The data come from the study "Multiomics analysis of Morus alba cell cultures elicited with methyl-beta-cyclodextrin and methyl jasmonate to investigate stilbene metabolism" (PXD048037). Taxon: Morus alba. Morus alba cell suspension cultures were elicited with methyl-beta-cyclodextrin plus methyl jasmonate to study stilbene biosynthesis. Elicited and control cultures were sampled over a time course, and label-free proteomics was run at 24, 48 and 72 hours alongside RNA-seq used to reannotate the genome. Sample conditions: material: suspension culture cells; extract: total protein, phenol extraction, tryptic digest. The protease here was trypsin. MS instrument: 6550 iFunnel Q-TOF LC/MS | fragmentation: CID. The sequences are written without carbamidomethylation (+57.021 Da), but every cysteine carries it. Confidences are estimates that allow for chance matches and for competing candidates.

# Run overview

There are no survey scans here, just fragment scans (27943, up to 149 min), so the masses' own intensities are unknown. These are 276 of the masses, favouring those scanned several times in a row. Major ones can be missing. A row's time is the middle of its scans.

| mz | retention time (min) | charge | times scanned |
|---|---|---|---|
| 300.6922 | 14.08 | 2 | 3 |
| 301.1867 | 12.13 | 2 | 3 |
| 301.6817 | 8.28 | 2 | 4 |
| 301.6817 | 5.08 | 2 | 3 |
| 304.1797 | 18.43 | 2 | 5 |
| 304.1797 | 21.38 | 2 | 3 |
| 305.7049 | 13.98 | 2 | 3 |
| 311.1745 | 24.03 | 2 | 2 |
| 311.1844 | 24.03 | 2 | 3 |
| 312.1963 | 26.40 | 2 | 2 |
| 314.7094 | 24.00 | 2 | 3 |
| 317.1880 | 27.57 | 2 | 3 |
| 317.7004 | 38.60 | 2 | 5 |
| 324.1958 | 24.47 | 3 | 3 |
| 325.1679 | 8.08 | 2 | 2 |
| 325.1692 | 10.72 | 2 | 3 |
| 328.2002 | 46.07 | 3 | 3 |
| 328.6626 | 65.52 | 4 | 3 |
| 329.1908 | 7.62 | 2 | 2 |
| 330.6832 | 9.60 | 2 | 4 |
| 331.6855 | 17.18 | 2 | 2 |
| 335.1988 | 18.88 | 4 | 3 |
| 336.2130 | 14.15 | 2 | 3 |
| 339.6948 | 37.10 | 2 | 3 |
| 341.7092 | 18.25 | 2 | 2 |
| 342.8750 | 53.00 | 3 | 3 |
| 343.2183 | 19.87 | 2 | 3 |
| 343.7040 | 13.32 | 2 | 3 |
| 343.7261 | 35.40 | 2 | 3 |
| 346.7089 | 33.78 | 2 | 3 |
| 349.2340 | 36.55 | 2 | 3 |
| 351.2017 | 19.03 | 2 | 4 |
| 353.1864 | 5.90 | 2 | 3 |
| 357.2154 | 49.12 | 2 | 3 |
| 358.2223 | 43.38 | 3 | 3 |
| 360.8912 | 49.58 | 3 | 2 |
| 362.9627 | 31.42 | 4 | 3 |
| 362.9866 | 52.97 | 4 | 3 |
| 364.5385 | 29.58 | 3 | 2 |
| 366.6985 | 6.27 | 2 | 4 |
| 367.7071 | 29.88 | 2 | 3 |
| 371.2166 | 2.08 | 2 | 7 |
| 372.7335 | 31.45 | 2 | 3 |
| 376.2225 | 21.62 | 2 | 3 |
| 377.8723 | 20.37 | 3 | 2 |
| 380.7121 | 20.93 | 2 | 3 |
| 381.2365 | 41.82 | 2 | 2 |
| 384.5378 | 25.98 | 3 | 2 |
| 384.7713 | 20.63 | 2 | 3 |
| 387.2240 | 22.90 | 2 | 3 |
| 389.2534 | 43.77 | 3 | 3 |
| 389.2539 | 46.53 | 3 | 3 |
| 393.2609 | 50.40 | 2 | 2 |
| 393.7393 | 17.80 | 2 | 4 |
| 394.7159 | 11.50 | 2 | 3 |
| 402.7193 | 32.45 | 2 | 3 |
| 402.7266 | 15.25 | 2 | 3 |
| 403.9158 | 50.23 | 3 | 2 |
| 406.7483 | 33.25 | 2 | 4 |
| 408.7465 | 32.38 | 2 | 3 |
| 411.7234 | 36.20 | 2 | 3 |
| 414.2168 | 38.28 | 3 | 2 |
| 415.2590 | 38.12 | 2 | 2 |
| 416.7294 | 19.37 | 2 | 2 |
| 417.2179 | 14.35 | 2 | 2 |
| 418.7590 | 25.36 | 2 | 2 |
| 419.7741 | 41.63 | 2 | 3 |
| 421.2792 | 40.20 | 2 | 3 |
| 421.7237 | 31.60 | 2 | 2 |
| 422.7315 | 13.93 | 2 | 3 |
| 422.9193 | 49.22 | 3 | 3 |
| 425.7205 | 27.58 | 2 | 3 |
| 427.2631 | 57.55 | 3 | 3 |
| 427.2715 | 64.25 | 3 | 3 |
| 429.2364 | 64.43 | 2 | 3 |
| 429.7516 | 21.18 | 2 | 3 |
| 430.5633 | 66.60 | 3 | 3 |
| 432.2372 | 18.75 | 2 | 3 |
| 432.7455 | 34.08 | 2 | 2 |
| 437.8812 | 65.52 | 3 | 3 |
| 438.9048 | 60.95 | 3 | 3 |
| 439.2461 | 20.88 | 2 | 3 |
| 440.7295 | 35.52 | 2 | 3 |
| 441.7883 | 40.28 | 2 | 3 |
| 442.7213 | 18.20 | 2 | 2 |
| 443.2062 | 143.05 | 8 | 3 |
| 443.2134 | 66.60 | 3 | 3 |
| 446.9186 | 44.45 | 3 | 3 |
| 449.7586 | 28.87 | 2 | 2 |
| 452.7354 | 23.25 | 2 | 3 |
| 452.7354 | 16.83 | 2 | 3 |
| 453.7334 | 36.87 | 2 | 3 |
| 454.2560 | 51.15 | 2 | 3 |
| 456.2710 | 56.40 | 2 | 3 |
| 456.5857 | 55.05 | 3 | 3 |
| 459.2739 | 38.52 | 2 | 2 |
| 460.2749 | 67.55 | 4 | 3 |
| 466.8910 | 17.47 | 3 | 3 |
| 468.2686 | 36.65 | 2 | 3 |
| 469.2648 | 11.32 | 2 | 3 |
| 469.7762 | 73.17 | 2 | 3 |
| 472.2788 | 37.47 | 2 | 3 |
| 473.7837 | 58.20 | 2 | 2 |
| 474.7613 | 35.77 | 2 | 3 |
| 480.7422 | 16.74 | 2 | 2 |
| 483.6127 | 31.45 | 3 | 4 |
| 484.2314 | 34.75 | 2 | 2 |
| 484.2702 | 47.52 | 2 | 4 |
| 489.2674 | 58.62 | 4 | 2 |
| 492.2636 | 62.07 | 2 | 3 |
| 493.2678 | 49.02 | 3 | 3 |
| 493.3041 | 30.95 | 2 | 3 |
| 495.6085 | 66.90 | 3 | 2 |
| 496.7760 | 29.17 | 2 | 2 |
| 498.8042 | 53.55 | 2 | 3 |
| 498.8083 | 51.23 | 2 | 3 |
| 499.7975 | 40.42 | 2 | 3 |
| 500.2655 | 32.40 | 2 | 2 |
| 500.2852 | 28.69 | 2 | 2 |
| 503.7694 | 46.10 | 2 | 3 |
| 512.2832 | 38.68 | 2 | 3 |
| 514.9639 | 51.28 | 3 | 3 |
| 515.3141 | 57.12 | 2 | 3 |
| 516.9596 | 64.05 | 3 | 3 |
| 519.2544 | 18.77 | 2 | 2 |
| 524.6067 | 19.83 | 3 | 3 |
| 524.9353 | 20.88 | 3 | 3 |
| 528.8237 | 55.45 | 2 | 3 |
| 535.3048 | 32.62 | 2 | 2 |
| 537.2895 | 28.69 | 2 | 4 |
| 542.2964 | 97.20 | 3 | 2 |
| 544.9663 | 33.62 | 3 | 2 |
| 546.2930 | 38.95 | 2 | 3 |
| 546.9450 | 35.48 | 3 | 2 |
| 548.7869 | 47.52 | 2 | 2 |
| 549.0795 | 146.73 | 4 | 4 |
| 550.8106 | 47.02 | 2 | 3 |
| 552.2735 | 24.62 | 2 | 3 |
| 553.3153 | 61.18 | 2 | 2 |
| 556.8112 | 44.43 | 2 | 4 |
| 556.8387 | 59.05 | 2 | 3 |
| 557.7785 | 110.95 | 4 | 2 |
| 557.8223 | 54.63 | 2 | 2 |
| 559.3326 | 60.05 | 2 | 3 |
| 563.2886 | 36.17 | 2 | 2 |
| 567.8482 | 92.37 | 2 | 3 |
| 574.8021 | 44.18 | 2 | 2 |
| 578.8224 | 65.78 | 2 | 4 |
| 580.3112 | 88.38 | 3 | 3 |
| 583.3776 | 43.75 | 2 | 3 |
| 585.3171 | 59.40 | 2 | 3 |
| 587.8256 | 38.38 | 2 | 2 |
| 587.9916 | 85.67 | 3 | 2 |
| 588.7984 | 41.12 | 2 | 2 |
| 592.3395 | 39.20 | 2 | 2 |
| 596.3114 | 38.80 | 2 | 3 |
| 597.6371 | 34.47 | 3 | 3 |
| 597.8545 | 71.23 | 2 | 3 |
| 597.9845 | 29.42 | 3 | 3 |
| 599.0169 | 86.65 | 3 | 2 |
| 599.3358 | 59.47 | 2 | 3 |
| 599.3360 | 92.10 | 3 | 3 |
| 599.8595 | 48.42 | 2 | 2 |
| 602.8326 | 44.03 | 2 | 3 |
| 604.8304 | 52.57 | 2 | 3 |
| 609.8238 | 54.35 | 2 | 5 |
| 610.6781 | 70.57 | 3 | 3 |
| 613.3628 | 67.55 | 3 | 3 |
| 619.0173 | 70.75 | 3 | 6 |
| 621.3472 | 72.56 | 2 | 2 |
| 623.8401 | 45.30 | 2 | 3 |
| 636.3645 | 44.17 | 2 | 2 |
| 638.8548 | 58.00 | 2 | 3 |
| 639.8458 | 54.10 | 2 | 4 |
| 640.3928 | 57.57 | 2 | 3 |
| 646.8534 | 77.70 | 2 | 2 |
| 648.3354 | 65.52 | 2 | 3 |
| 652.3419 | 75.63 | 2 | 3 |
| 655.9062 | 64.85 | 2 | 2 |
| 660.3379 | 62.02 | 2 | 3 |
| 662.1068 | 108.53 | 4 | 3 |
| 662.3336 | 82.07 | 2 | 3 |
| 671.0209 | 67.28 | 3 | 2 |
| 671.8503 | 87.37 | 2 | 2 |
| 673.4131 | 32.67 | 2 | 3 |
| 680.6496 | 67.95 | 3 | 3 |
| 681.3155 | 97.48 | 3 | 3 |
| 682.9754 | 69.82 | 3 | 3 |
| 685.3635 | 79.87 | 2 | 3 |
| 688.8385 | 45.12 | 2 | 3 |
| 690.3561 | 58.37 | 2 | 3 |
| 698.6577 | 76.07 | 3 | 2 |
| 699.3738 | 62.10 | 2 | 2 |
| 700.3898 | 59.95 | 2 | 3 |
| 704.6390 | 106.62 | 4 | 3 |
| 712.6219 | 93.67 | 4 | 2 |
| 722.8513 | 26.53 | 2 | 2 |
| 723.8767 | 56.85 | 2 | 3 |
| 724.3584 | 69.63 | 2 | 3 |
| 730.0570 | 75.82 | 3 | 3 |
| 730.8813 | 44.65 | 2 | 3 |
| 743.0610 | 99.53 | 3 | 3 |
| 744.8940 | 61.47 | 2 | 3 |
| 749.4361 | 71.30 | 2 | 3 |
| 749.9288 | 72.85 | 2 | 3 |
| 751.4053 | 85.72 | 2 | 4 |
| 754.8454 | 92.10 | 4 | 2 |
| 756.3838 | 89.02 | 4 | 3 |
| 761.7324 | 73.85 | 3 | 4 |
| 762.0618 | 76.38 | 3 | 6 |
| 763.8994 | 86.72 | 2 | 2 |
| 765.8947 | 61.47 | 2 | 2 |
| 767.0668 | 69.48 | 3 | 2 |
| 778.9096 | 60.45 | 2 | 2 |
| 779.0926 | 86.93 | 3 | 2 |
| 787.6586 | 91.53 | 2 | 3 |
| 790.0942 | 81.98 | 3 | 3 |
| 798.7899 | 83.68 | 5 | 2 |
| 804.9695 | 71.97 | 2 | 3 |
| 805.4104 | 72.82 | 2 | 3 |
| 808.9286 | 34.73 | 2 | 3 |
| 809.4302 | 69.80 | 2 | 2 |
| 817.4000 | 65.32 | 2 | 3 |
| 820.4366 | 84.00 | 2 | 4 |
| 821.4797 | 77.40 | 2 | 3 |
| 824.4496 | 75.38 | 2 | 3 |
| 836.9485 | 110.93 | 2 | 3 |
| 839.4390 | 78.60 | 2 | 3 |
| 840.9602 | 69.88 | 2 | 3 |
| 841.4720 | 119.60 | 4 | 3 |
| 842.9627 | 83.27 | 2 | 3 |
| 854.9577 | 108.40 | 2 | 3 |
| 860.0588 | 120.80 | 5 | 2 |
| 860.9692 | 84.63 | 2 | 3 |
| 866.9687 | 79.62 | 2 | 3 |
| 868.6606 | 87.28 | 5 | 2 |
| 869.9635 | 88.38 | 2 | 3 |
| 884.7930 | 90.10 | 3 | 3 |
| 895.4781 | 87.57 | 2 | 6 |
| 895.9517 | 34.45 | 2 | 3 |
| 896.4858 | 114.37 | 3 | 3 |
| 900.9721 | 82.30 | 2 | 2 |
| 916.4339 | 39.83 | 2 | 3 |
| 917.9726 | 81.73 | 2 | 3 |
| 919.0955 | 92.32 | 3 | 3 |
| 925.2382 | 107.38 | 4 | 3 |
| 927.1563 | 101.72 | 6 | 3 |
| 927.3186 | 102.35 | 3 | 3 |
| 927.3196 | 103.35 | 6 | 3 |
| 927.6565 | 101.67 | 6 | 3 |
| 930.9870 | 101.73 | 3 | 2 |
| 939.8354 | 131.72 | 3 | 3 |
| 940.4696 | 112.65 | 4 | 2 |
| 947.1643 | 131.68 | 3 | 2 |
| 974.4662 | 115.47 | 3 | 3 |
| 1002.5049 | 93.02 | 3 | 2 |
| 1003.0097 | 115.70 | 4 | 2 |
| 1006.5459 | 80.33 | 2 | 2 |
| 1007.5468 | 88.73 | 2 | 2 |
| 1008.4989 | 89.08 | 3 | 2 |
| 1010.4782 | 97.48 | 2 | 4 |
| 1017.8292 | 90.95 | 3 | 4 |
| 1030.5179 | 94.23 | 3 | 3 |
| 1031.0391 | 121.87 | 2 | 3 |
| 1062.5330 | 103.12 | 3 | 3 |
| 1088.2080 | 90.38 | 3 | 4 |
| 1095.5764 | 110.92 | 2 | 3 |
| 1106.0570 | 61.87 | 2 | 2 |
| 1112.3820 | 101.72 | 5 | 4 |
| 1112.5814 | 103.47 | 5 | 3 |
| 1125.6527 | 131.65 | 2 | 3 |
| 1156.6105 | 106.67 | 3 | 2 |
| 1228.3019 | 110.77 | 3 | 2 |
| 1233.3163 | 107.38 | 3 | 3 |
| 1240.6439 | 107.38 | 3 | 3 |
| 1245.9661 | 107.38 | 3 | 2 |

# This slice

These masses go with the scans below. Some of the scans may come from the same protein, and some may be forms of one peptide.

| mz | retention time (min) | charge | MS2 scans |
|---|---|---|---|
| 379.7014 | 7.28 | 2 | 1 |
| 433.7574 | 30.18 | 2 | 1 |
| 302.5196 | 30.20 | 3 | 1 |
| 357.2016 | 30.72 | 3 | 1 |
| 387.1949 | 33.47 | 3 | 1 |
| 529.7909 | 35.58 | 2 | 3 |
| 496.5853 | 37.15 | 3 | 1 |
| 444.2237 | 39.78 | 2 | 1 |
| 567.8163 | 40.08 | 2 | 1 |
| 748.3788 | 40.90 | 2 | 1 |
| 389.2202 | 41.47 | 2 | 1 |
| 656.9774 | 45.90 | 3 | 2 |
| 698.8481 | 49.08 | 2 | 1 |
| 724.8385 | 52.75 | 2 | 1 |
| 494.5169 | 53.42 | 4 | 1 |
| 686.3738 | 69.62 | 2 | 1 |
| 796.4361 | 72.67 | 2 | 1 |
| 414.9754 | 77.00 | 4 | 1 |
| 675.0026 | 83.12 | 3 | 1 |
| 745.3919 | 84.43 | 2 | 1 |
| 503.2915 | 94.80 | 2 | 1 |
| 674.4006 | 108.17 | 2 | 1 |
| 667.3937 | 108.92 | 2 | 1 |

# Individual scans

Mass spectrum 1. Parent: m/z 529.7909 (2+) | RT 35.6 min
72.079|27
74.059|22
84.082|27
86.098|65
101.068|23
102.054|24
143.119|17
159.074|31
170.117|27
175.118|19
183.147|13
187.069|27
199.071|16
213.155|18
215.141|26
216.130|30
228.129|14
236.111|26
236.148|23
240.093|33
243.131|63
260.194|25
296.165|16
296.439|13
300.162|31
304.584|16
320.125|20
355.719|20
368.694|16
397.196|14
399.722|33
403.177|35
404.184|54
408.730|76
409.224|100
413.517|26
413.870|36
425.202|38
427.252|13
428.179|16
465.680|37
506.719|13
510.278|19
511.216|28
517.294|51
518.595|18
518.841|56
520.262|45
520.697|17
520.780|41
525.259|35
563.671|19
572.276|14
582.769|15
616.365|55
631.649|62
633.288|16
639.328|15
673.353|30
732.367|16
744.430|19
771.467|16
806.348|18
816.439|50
Peptide call: no reliable match

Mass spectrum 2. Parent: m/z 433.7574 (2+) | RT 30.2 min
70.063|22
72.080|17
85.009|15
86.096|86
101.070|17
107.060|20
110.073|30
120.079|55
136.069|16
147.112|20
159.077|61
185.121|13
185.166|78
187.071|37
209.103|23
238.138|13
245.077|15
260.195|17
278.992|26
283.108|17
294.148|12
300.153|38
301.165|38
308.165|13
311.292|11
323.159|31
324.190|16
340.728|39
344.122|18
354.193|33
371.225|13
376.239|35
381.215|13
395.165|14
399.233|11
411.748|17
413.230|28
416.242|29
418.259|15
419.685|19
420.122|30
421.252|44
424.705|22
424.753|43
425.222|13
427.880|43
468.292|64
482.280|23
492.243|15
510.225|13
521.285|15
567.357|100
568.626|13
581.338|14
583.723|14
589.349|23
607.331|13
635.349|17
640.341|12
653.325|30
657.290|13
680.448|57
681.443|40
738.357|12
Peptide call: DALVAHLK
Confidence in the match: 98%
From: DNA-damage-repair/toleration protein (L484_006170, W9QKH1, Morus notabilis)
Fragment assignments: y1 at 147.112, y2 at 260.195, y4 at 468.292, y5 at 567.357, y6 at 680.448, y6^2 at 340.728, y7^2 at 376.239, b2 at 187.071, b3 at 300.153, b6 at 607.331, b4-H2O at 381.215, a2 at 159.077, precursor-H2O^2 at 424.753, int. LVAH at 421.252, imm V at 72.080, imm L/I at 86.096, imm H at 110.073

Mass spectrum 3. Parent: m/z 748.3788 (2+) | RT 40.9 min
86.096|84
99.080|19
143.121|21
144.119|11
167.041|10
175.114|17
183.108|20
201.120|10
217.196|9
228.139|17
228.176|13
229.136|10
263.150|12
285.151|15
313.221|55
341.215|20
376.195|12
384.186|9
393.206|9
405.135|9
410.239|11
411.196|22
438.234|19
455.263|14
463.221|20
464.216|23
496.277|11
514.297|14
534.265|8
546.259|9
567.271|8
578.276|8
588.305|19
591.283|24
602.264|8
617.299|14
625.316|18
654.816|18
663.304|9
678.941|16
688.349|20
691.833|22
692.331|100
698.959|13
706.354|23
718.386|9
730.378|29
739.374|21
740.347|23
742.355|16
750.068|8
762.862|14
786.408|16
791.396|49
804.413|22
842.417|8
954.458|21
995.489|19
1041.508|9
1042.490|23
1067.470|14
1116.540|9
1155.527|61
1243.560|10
Peptide call: LGGINSYVTGASNSR
Confidence in the match: 99%
From: Dienelactone hydrolase domain-containing protein (L484_010049, W9RL70, Morus notabilis)
Fragment assignments: y3 at 376.195, y4 at 463.221, y5 at 534.265, y6 at 591.283, y7 at 692.331, y8 at 791.396, y9 at 954.458, y10 at 1041.508, y11 at 1155.527, y11^2 at 578.276, y14^2 at 691.833, b3 at 228.139, b4 at 341.215, b5 at 455.263, b8 at 804.413, y13-NH3^2 at 654.816, b5-NH3 at 438.234, b8-H2O at 786.408, a2 at 143.121, a4 at 313.221, precursor-H2O^2 at 739.374, int. NSYV at 464.216, imm L/I at 86.096

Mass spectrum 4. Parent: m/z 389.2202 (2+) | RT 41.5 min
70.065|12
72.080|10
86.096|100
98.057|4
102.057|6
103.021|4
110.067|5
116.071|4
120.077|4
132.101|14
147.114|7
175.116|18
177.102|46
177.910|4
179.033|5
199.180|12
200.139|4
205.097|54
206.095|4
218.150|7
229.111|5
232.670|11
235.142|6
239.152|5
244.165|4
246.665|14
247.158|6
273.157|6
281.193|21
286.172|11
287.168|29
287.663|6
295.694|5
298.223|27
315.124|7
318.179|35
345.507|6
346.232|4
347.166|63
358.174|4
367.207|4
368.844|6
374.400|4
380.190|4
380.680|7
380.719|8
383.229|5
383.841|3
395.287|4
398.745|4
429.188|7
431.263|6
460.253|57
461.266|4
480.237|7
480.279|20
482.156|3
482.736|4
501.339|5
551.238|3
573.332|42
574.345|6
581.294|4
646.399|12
Peptide call: GFILGDR
Confidence in the match: 65%
From: GrpE protein homolog (L484_014934, W9R7B8, Morus notabilis), if the peptide is right
Fragment assignments: y1 at 175.116, y3 at 347.166, y4 at 460.253, y5 at 573.332, y5^2 at 287.168, b2 at 205.097, b3 at 318.179, b4 at 431.263, a2 at 177.102, imm L/I at 86.096

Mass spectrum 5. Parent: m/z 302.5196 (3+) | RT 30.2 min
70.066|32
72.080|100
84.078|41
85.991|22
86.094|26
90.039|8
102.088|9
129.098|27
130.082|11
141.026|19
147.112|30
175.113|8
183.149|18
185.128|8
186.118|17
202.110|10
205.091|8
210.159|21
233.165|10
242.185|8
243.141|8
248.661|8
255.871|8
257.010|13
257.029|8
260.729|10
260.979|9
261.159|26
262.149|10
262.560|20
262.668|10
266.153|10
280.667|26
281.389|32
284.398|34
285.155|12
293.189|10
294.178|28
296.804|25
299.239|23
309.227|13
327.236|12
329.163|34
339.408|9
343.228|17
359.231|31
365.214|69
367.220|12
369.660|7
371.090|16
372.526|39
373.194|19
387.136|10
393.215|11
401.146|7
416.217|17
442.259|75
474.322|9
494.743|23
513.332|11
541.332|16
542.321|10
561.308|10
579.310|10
Peptide call: KVVDVAFK
Confidence in the match: 95%
From: ATP synthase subunit d, mitochondrial (L484_014126, W9SNX9, Morus notabilis)
Fragment assignments: y1 at 147.112, y2 at 294.178, y3 at 365.214, y5 at 579.310, b3 at 327.236, b4 at 442.259, b5 at 541.332, y5-H2O at 561.308, b2-H2O at 210.159, b3-H2O at 309.227, a3 at 299.239, a5 at 513.332, imm V at 72.080

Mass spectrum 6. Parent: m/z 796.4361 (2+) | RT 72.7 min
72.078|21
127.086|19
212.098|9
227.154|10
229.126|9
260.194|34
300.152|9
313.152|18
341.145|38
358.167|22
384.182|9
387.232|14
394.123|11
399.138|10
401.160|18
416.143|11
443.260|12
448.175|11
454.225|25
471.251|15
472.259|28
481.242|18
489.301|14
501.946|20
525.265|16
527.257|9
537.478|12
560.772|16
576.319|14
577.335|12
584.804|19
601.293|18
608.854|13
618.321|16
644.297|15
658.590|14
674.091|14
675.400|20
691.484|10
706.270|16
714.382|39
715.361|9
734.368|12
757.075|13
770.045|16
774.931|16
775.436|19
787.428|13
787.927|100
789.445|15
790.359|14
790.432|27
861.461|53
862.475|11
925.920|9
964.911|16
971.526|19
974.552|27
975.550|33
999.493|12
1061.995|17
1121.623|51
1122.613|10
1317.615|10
Peptide call: DELIFPFLELDIK
Confidence in the match: 40%
From: a variant or close relative of Isocitrate dehydrogenase [NADP] (L484_007809, W9REQ0, Morus notabilis), if the peptide is right
Fragment assignments: y2 at 260.194, y8 at 974.552, y9 at 1121.623, b3 at 358.167, b4 at 471.251, b5 at 618.321, b6 at 715.361, y10-H2O^2 at 608.854, precursor-H2O^2 at 787.428, precursor-NH3^2 at 787.927, y8 isotope at 975.550

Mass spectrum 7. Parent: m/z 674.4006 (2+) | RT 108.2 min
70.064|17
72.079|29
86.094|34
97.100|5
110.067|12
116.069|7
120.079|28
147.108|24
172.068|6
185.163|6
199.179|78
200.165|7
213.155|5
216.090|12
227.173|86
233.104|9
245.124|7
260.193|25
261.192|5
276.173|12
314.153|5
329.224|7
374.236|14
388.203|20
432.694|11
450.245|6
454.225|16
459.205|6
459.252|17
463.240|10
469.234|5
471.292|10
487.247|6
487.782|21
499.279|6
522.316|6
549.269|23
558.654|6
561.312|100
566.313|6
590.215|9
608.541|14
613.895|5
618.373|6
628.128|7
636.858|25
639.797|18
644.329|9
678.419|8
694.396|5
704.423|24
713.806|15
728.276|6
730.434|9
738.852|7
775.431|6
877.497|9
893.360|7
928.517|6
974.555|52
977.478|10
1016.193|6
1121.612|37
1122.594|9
Peptide call: unknown

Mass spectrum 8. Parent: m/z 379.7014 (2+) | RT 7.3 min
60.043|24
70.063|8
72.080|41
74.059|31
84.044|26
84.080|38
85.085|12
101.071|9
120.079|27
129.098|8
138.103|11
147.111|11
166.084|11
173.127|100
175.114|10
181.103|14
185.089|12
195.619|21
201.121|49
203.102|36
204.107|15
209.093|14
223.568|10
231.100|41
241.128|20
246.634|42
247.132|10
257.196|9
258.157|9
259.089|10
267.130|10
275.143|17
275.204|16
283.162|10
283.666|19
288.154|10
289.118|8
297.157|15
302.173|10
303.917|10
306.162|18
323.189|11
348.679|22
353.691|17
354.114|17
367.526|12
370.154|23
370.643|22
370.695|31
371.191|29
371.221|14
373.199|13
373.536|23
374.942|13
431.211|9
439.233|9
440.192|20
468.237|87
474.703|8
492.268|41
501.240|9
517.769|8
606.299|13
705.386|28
Peptide call: unassigned

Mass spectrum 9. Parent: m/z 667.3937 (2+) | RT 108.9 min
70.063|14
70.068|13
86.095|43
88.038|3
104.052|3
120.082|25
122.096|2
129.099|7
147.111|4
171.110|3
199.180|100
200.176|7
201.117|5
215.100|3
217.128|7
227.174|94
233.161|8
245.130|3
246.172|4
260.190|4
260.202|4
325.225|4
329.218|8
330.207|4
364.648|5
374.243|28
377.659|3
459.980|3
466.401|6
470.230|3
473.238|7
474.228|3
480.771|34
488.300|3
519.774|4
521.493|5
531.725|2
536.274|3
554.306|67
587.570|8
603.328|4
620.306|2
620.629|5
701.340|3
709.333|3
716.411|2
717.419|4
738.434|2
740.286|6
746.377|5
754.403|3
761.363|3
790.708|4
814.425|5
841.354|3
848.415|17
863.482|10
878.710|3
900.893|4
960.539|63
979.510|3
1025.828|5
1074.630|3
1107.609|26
Peptide call: LIFPFLDLDIK
Confidence in the match: 99%
From: Isocitrate dehydrogenase [NADP] (L484_007809, W9REQ0, Morus notabilis)
Fragment assignments: y1 at 147.111, y2 at 260.202, y4 at 488.300, y5 at 603.328, y6 at 716.411, y7 at 863.482, y8 at 960.539, y8^2 at 480.771, y9 at 1107.609, y9^2 at 554.306, b2 at 227.174, b3 at 374.243, a2 at 199.180, int. PFLD at 473.238, imm P at 70.063, imm L/I at 86.095, imm D at 88.038, imm F at 120.082

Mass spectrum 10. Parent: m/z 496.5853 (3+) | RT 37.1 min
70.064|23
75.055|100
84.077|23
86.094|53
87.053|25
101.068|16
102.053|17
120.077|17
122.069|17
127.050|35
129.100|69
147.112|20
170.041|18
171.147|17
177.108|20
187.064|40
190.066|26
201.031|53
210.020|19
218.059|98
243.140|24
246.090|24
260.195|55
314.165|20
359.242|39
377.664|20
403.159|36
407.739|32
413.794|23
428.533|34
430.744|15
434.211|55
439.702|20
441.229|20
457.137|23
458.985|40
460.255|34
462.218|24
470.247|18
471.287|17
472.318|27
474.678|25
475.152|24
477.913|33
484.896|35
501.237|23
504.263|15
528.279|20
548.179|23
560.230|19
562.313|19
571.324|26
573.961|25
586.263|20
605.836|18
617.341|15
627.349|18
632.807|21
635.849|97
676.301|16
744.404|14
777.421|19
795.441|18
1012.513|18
Peptide call: GCEEAKPVIEDLK
Confidence in the match: 99%
From: Dienelactone hydrolase domain-containing protein (L484_010049, W9RL70, Morus notabilis)
Fragment assignments: y1 at 147.112, y2 at 260.195, y4 at 504.263, y5 at 617.341, y8^2 at 471.287, y10^2 at 571.324, y11^2 at 635.849, b2 at 218.059, y1-H2O at 129.100, y10-H2O^2 at 562.313, b7-H2O^2 at 377.664, a2 at 190.066, imm P at 70.064, imm L/I at 86.094

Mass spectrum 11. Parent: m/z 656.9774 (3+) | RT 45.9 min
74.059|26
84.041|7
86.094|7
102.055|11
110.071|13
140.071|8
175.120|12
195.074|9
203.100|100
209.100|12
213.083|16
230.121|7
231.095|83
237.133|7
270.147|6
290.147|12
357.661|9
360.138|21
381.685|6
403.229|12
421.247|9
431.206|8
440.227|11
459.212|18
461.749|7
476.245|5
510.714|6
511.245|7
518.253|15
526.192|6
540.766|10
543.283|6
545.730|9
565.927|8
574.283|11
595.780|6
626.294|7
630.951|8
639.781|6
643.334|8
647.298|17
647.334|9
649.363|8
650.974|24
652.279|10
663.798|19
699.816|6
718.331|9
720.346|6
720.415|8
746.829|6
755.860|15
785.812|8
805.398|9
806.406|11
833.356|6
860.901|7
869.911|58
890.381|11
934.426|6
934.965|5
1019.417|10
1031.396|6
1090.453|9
Peptide call: unassigned

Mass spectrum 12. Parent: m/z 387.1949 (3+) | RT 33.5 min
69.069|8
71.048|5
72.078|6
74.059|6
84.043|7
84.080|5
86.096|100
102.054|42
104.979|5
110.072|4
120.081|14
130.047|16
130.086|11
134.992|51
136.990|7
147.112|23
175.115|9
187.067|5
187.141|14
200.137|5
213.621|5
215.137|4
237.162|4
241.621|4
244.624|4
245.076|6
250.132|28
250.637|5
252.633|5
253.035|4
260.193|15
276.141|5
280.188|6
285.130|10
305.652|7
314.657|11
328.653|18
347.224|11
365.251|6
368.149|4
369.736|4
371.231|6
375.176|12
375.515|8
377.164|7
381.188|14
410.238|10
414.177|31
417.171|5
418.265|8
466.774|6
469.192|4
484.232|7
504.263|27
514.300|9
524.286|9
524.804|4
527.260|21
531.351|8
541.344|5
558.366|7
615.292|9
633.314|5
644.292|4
Peptide call: FHELEDEIK
Confidence in the match: 98%
From: Putative prefoldin subunit 4 (L484_024566, W9RI55, Morus notabilis)
Fragment assignments: y1 at 147.112, y1^2 at 74.059, y2 at 260.193, y4 at 504.263, y4^2 at 252.633, y5 at 633.314, b2 at 285.130, b3 at 414.177, b4 at 527.260, b5^2 at 328.653, y1-NH3 at 130.086, y3-H2O at 371.231, y5-H2O at 615.292, b6-H2O^2 at 377.164, precursor-H2O^3 at 381.188, int. ED at 245.076, imm E-H2O at 84.043, imm K-NH3 at 84.080, imm L/I at 86.096, imm E at 102.054, imm H at 110.072, imm F at 120.081

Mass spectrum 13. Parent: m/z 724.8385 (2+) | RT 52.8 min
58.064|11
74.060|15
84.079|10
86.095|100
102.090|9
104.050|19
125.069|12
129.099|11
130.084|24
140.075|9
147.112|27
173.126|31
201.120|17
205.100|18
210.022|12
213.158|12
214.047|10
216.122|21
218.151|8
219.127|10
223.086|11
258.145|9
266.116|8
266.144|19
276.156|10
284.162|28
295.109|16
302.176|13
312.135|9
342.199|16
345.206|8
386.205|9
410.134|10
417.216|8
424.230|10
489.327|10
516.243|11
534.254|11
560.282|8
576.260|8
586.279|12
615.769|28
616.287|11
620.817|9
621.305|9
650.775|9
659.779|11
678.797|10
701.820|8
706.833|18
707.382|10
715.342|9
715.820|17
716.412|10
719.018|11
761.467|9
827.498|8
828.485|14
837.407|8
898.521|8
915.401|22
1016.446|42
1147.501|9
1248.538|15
Peptide call: ISTMTAEEYFEK
Confidence in the match: 99%
From: ATP synthase subunit d, mitochondrial (L484_014126, W9SNX9, Morus notabilis)
Fragment assignments: y1 at 147.112, y2 at 276.156, y4 at 586.279, y5 at 715.342, y7 at 915.401, y8 at 1016.446, y9 at 1147.501, y10 at 1248.538, b2 at 201.120, b3 at 302.176, b5 at 534.254, y1-NH3 at 130.084, y2-H2O at 258.145, y10-H2O^2 at 615.769, y11-NH3^2 at 659.779, b3-H2O at 284.162, b5-H2O at 516.243, a2 at 173.126, precursor-H2O^2 at 715.820, imm T at 74.060, imm K-NH3 at 84.079, imm L/I at 86.095, imm M at 104.050

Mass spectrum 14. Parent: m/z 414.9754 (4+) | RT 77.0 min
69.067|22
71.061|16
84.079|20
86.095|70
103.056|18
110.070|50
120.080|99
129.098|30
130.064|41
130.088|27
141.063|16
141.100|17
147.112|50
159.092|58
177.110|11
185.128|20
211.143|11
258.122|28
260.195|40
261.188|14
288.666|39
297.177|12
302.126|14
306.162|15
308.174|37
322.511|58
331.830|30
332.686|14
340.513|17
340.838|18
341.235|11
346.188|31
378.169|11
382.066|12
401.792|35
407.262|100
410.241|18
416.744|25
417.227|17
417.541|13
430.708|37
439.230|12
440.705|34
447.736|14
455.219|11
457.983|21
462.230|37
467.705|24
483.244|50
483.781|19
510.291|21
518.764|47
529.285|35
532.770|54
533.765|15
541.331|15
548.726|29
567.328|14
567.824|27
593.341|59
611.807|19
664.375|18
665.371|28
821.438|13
Peptide call: ADEAHKDLLAWFIK
Confidence in the match: 99%
From: Dienelactone hydrolase domain-containing protein (L484_010049, W9RL70, Morus notabilis)
Fragment assignments: y1 at 147.112, y2 at 260.195, y3 at 407.262, y4 at 593.341, y4^2 at 297.177, y5 at 664.375, y5^2 at 332.686, y9^2 at 567.328, y13^3 at 529.285, b8^2 at 440.705, b9^3 at 331.830, b10^2 at 532.770, b11^3 at 417.541, y1-NH3 at 130.088, y4-NH3^2 at 288.666, int. LA at 185.128, int. AW at 258.122, imm K-NH3 at 84.079, imm L/I at 86.095, imm H at 110.070, imm F at 120.080, imm W at 159.092

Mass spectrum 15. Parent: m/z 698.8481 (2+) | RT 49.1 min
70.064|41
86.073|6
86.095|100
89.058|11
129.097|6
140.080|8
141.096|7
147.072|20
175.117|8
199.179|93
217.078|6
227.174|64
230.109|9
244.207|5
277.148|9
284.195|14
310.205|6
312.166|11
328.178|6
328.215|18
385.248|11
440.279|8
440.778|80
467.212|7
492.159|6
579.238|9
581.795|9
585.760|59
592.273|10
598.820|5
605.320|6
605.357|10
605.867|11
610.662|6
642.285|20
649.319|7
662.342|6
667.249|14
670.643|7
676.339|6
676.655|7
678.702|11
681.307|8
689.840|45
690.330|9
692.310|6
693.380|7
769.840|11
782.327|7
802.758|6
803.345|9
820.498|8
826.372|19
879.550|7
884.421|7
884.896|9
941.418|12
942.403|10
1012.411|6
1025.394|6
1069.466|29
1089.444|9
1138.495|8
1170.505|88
Peptide call: IITGADSFGCDLK
Confidence in the match: 90%
From: DNA-damage-repair/toleration protein (L484_006170, W9QKH1, Morus notabilis)
Fragment assignments: y5 at 592.273, y7 at 826.372, y8 at 941.418, y10 at 1069.466, y11 at 1170.505, y11^2 at 585.760, b2 at 227.174, b4 at 385.248, a2 at 199.179, precursor-H2O^2 at 689.840, precursor-NH3^2 at 690.330, imm L/I at 86.095

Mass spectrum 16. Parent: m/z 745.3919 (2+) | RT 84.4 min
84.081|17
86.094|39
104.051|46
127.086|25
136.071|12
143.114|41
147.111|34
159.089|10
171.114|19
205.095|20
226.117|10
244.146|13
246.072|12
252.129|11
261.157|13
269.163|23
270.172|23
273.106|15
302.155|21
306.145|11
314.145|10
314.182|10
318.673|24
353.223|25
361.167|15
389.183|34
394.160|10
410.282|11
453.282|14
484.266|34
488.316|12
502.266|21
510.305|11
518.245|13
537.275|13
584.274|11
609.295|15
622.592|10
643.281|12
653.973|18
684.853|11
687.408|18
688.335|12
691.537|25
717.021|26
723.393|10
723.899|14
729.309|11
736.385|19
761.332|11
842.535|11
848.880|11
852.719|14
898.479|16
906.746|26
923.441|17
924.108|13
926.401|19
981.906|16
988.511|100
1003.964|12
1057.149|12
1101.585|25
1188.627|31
Peptide call: GIMSIWDQADLIK
Confidence in the match: 99%
From: fructokinase (L484_002798, W9SXQ4, Morus notabilis)
Fragment assignments: y1 at 147.111, y4 at 488.316, y6 at 687.408, y8 at 988.511, y9 at 1101.585, y10 at 1188.627, b2 at 171.114, b3 at 302.155, b4 at 389.183, b5 at 502.266, b5-H2O at 484.266, precursor-H2O^2 at 736.385, int. MSIW at 518.245, imm K-NH3 at 84.081, imm L/I at 86.094, imm M at 104.051, imm W at 159.089

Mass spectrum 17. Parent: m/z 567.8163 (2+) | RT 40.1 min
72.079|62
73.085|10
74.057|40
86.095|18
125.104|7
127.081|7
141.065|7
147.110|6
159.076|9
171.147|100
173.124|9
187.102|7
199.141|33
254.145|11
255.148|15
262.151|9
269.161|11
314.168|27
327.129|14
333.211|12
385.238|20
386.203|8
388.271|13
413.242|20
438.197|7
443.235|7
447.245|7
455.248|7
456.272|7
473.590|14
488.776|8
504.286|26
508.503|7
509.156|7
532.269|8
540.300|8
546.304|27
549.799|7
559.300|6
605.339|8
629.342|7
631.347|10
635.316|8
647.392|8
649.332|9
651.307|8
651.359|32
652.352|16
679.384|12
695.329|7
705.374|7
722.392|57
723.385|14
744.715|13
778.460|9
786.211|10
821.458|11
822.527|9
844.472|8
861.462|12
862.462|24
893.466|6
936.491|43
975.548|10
Peptide call: VVDVAFK[Carbamyl]ASR
Confidence in the match: 90%
From: ATP synthase subunit d, mitochondrial (L484_014126, W9SNX9, Morus notabilis)
Fragment assignments: y2 at 262.151, y4 at 504.286, y5 at 651.359, y6 at 722.392, y7 at 821.458, y8 at 936.491, b2 at 199.141, b3 at 314.168, b4 at 413.242, b6 at 631.347, y6-NH3 at 705.374, a2 at 171.147, precursor-NH3^2 at 559.300, int. AS-H2O at 141.065, int. AS at 159.076, imm V at 72.079

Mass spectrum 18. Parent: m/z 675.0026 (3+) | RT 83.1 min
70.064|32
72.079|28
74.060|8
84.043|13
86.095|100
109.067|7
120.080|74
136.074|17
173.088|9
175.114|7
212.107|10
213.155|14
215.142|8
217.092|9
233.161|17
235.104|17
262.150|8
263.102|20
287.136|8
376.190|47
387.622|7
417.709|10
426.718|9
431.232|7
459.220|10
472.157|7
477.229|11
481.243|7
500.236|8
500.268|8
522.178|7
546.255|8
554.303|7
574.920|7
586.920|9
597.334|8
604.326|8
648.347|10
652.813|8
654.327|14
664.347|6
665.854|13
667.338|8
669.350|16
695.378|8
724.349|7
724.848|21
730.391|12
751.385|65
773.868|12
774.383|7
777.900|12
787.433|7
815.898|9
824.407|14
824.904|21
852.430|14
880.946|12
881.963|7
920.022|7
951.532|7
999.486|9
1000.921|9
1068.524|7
Peptide call: FDLTVGDYLFTPAGDVHR
Confidence in the match: 90%
From: DNA-damage-repair/toleration protein (L484_006170, W9QKH1, Morus notabilis)
Fragment assignments: y6 at 654.327, y7 at 751.385, y8 at 852.430, y8^2 at 426.718, y9 at 999.486, y13^2 at 724.349, y15^2 at 824.407, y16^2 at 880.946, b2 at 263.102, b3 at 376.190, b4 at 477.229, y8-H2O^2 at 417.709, y15-NH3^2 at 815.898, b4-H2O at 459.220, a2 at 235.104, imm P at 70.064, imm V at 72.079, imm T at 74.060, imm L/I at 86.095, imm F at 120.080, imm Y at 136.074, y15^2 isotope at 824.904

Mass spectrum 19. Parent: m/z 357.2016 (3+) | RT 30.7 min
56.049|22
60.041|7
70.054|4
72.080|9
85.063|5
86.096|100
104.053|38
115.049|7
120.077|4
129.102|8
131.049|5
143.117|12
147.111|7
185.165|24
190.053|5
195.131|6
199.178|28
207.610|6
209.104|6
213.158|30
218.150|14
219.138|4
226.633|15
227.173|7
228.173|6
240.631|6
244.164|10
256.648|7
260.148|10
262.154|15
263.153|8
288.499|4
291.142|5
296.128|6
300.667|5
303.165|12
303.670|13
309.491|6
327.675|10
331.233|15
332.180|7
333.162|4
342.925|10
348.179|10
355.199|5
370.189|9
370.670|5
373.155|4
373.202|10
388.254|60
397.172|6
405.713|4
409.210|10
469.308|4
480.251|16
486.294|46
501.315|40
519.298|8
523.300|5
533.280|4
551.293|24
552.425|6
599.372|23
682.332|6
Peptide call: SAHLAAMGIAK
Confidence in the match: 90%
From: fructokinase (L484_002798, W9SXQ4, Morus notabilis)
Fragment assignments: y1 at 147.111, y2 at 218.150, y3 at 331.233, y4 at 388.254, y5 at 519.298, y5^2 at 260.148, b5 at 480.251, b5^2 at 240.631, b6 at 551.293, b7 at 682.332, y1-H2O at 129.102, b6-H2O at 533.280, a6 at 523.300, imm L/I at 86.096, imm M at 104.053

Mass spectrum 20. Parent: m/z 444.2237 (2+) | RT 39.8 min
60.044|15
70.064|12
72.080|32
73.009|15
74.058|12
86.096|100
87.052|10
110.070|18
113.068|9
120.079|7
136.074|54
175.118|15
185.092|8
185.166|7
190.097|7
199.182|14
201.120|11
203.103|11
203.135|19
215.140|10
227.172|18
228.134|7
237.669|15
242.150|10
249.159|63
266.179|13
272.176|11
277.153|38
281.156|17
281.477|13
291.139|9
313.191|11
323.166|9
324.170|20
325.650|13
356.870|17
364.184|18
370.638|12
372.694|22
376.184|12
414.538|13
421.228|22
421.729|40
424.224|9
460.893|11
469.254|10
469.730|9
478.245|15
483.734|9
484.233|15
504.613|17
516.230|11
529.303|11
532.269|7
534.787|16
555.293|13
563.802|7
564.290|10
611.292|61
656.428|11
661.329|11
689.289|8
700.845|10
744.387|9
Peptide call: YLSDPHR
Confidence in the match: 60%
From: Red chlorophyll catabolite reductase (L484_011073, W9QU20, Morus notabilis), if the peptide is right
Fragment assignments: y1 at 175.118, y5 at 611.292, b2 at 277.153, b3 at 364.184, a2 at 249.159, imm S at 60.044, imm P at 70.064, imm L/I at 86.096, imm H at 110.070, imm Y at 136.074

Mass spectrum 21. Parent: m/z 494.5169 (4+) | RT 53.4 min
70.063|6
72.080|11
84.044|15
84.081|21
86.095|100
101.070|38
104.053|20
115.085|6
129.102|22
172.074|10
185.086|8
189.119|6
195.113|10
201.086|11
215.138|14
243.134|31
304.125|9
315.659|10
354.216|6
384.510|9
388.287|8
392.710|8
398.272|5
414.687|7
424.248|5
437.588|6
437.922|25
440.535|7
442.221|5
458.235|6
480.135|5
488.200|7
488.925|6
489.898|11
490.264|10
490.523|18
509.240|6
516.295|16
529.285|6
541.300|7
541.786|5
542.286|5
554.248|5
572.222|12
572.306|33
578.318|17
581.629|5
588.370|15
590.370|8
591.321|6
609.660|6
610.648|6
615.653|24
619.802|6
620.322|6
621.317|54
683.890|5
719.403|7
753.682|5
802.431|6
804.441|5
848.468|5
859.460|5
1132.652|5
Peptide call: LEEEKESVLAQMAELKK
Confidence in the match: 90%
From: Putative prefoldin subunit 4 (L484_024566, W9RI55, Morus notabilis)
Fragment assignments: y3 at 388.287, y5 at 588.370, y6 at 719.403, y9^2 at 516.295, y14^2 at 802.431, y15^3 at 578.318, y16^3 at 621.317, b2 at 243.134, y1-H2O at 129.102, b7-NH3^2 at 414.687, b11-H2O^2 at 619.802, a2 at 215.138, precursor-NH3^4 at 490.264, imm V at 72.080, imm E-H2O at 84.044, imm K-NH3 at 84.081, imm L/I at 86.095, imm Q at 101.070, imm M at 104.053

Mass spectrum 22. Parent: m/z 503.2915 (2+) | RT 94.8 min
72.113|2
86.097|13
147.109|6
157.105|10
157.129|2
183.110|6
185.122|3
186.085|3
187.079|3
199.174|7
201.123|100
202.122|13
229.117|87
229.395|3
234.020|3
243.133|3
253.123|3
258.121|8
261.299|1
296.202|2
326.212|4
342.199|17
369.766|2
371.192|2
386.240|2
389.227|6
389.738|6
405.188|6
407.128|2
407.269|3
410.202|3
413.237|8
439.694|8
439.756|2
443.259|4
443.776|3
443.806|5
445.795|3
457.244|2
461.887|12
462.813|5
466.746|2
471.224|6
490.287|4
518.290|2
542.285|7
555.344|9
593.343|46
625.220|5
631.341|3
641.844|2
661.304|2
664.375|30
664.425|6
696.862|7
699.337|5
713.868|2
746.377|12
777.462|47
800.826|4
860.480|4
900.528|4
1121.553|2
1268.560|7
Compared with scan 14, this peptide measures about 651.30 Da lighter. Shared peaks include that scan's y1, y3, y4 and y5.
Peptide call: DLLAWFIK
Confidence in the match: 99%
From: Dienelactone hydrolase domain-containing protein (L484_010049, W9RL70, Morus notabilis)
Fragment assignments: y1 at 147.109, y3 at 407.269, y4 at 593.343, y5 at 664.375, y6 at 777.462, y6^2 at 389.227, b2 at 229.117, b3 at 342.199, b4 at 413.237, b6 at 746.377, a2 at 201.123, int. AW at 258.121, int. AWF at 405.188, imm L/I at 86.097

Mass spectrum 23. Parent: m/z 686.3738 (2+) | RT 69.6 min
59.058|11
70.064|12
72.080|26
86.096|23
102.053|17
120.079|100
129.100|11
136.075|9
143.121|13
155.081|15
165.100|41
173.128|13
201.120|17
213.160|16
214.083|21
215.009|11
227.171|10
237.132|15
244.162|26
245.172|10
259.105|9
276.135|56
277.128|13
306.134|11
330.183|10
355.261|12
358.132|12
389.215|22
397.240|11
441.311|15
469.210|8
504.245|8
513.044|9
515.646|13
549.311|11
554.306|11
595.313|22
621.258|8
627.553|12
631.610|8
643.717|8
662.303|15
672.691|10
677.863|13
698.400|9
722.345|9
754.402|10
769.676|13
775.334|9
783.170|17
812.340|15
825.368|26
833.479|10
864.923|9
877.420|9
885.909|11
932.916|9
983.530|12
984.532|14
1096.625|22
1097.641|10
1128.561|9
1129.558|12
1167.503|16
Peptide call: FQIGEVFAHVPK
Confidence in the match: 90%
From: Putative prefoldin subunit 4 (L484_024566, W9RI55, Morus notabilis)
Fragment assignments: y2 at 244.162, y6 at 698.400, y9 at 983.530, y10 at 1096.625, b2 at 276.135, b3 at 389.215, b10 at 1128.561, b2-NH3 at 259.105, precursor-NH3^2 at 677.863, imm P at 70.064, imm V at 72.080, imm L/I at 86.096, imm F at 120.079, y9 isotope at 984.532, b10 isotope at 1129.558

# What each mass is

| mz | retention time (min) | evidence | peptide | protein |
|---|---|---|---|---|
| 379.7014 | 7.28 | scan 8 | unknown | - |
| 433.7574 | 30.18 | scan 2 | DALVAHLK | DNA-damage-repair/toleration protein (W9QKH1) |
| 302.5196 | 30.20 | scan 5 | KVVDVAFK | ATP synthase subunit d, mitochondrial (W9SNX9) |
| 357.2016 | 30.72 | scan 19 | SAHLAAMGIAK | fructokinase (W9SXQ4) |
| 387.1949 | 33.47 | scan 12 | FHELEDEIK | Putative prefoldin subunit 4 (W9RI55) |
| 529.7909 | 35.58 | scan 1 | unknown | - |
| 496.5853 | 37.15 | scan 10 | GCEEAKPVIEDLK | Dienelactone hydrolase domain-containing protein (W9RL70) |
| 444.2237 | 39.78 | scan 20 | YLSDPHR (uncertain) | Red chlorophyll catabolite reductase (W9QU20), if the peptide is right |
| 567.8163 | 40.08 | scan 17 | VVDVAFK[Carbamyl]ASR | ATP synthase subunit d, mitochondrial (W9SNX9) |
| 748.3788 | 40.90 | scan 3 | LGGINSYVTGASNSR | Dienelactone hydrolase domain-containing protein (W9RL70) |
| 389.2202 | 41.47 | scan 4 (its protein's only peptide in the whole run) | GFILGDR (uncertain) | GrpE protein homolog (W9R7B8), if the peptide is right (rests on one peptide) |
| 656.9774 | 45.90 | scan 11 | unknown | - |
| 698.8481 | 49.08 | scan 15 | IITGADSFGCDLK | DNA-damage-repair/toleration protein (W9QKH1) |
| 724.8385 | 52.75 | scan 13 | ISTMTAEEYFEK | ATP synthase subunit d, mitochondrial (W9SNX9) |
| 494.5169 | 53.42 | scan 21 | LEEEKESVLAQMAELKK | Putative prefoldin subunit 4 (W9RI55) |
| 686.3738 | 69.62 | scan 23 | FQIGEVFAHVPK | Putative prefoldin subunit 4 (W9RI55) |
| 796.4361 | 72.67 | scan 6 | DELIFPFLELDIK (only a guess) | a variant or close relative of Isocitrate dehydrogenase [NADP] (W9REQ0), if the peptide is right |
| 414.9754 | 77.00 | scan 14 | ADEAHKDLLAWFIK | Dienelactone hydrolase domain-containing protein (W9RL70) |
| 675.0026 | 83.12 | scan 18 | FDLTVGDYLFTPAGDVHR | DNA-damage-repair/toleration protein (W9QKH1) |
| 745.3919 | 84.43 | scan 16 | GIMSIWDQADLIK | fructokinase (W9SXQ4) |
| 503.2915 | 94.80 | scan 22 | DLLAWFIK | Dienelactone hydrolase domain-containing protein (W9RL70) |
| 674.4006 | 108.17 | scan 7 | unknown | - |
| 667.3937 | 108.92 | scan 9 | LIFPFLDLDIK | Isocitrate dehydrogenase [NADP] (W9REQ0) |

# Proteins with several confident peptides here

- Scans 2, 15 and 18: 3 peptides of DNA-damage-repair/toleration protein (L484_006170, W9QKH1, Morus notabilis). These scans cover residues 12-32 and 251-268 of its 309 residues.
- Scans 3, 10, 14 and 22: 4 peptides of Dienelactone hydrolase domain-containing protein (L484_010049, W9RL70, Morus notabilis). These scans cover residues 25-39, 102-114 and 224-237 of its 240 residues.
- Scans 5, 13 and 17: 3 peptides of ATP synthase subunit d, mitochondrial (L484_014126, W9SNX9, Morus notabilis). These scans cover residues 7-17 and 138-149 of its 168 residues.
- Scans 12, 21 and 23: 3 peptides of Putative prefoldin subunit 4 (L484_024566, W9RI55, Morus notabilis). These scans cover residues 60-68, 94-105 and 126-142 of its 157 residues.
- Scans 16 and 19: 2 peptides of fructokinase (L484_002798, W9SXQ4, Morus notabilis). These scans cover residues 161-171 and 197-209 of its 339 residues.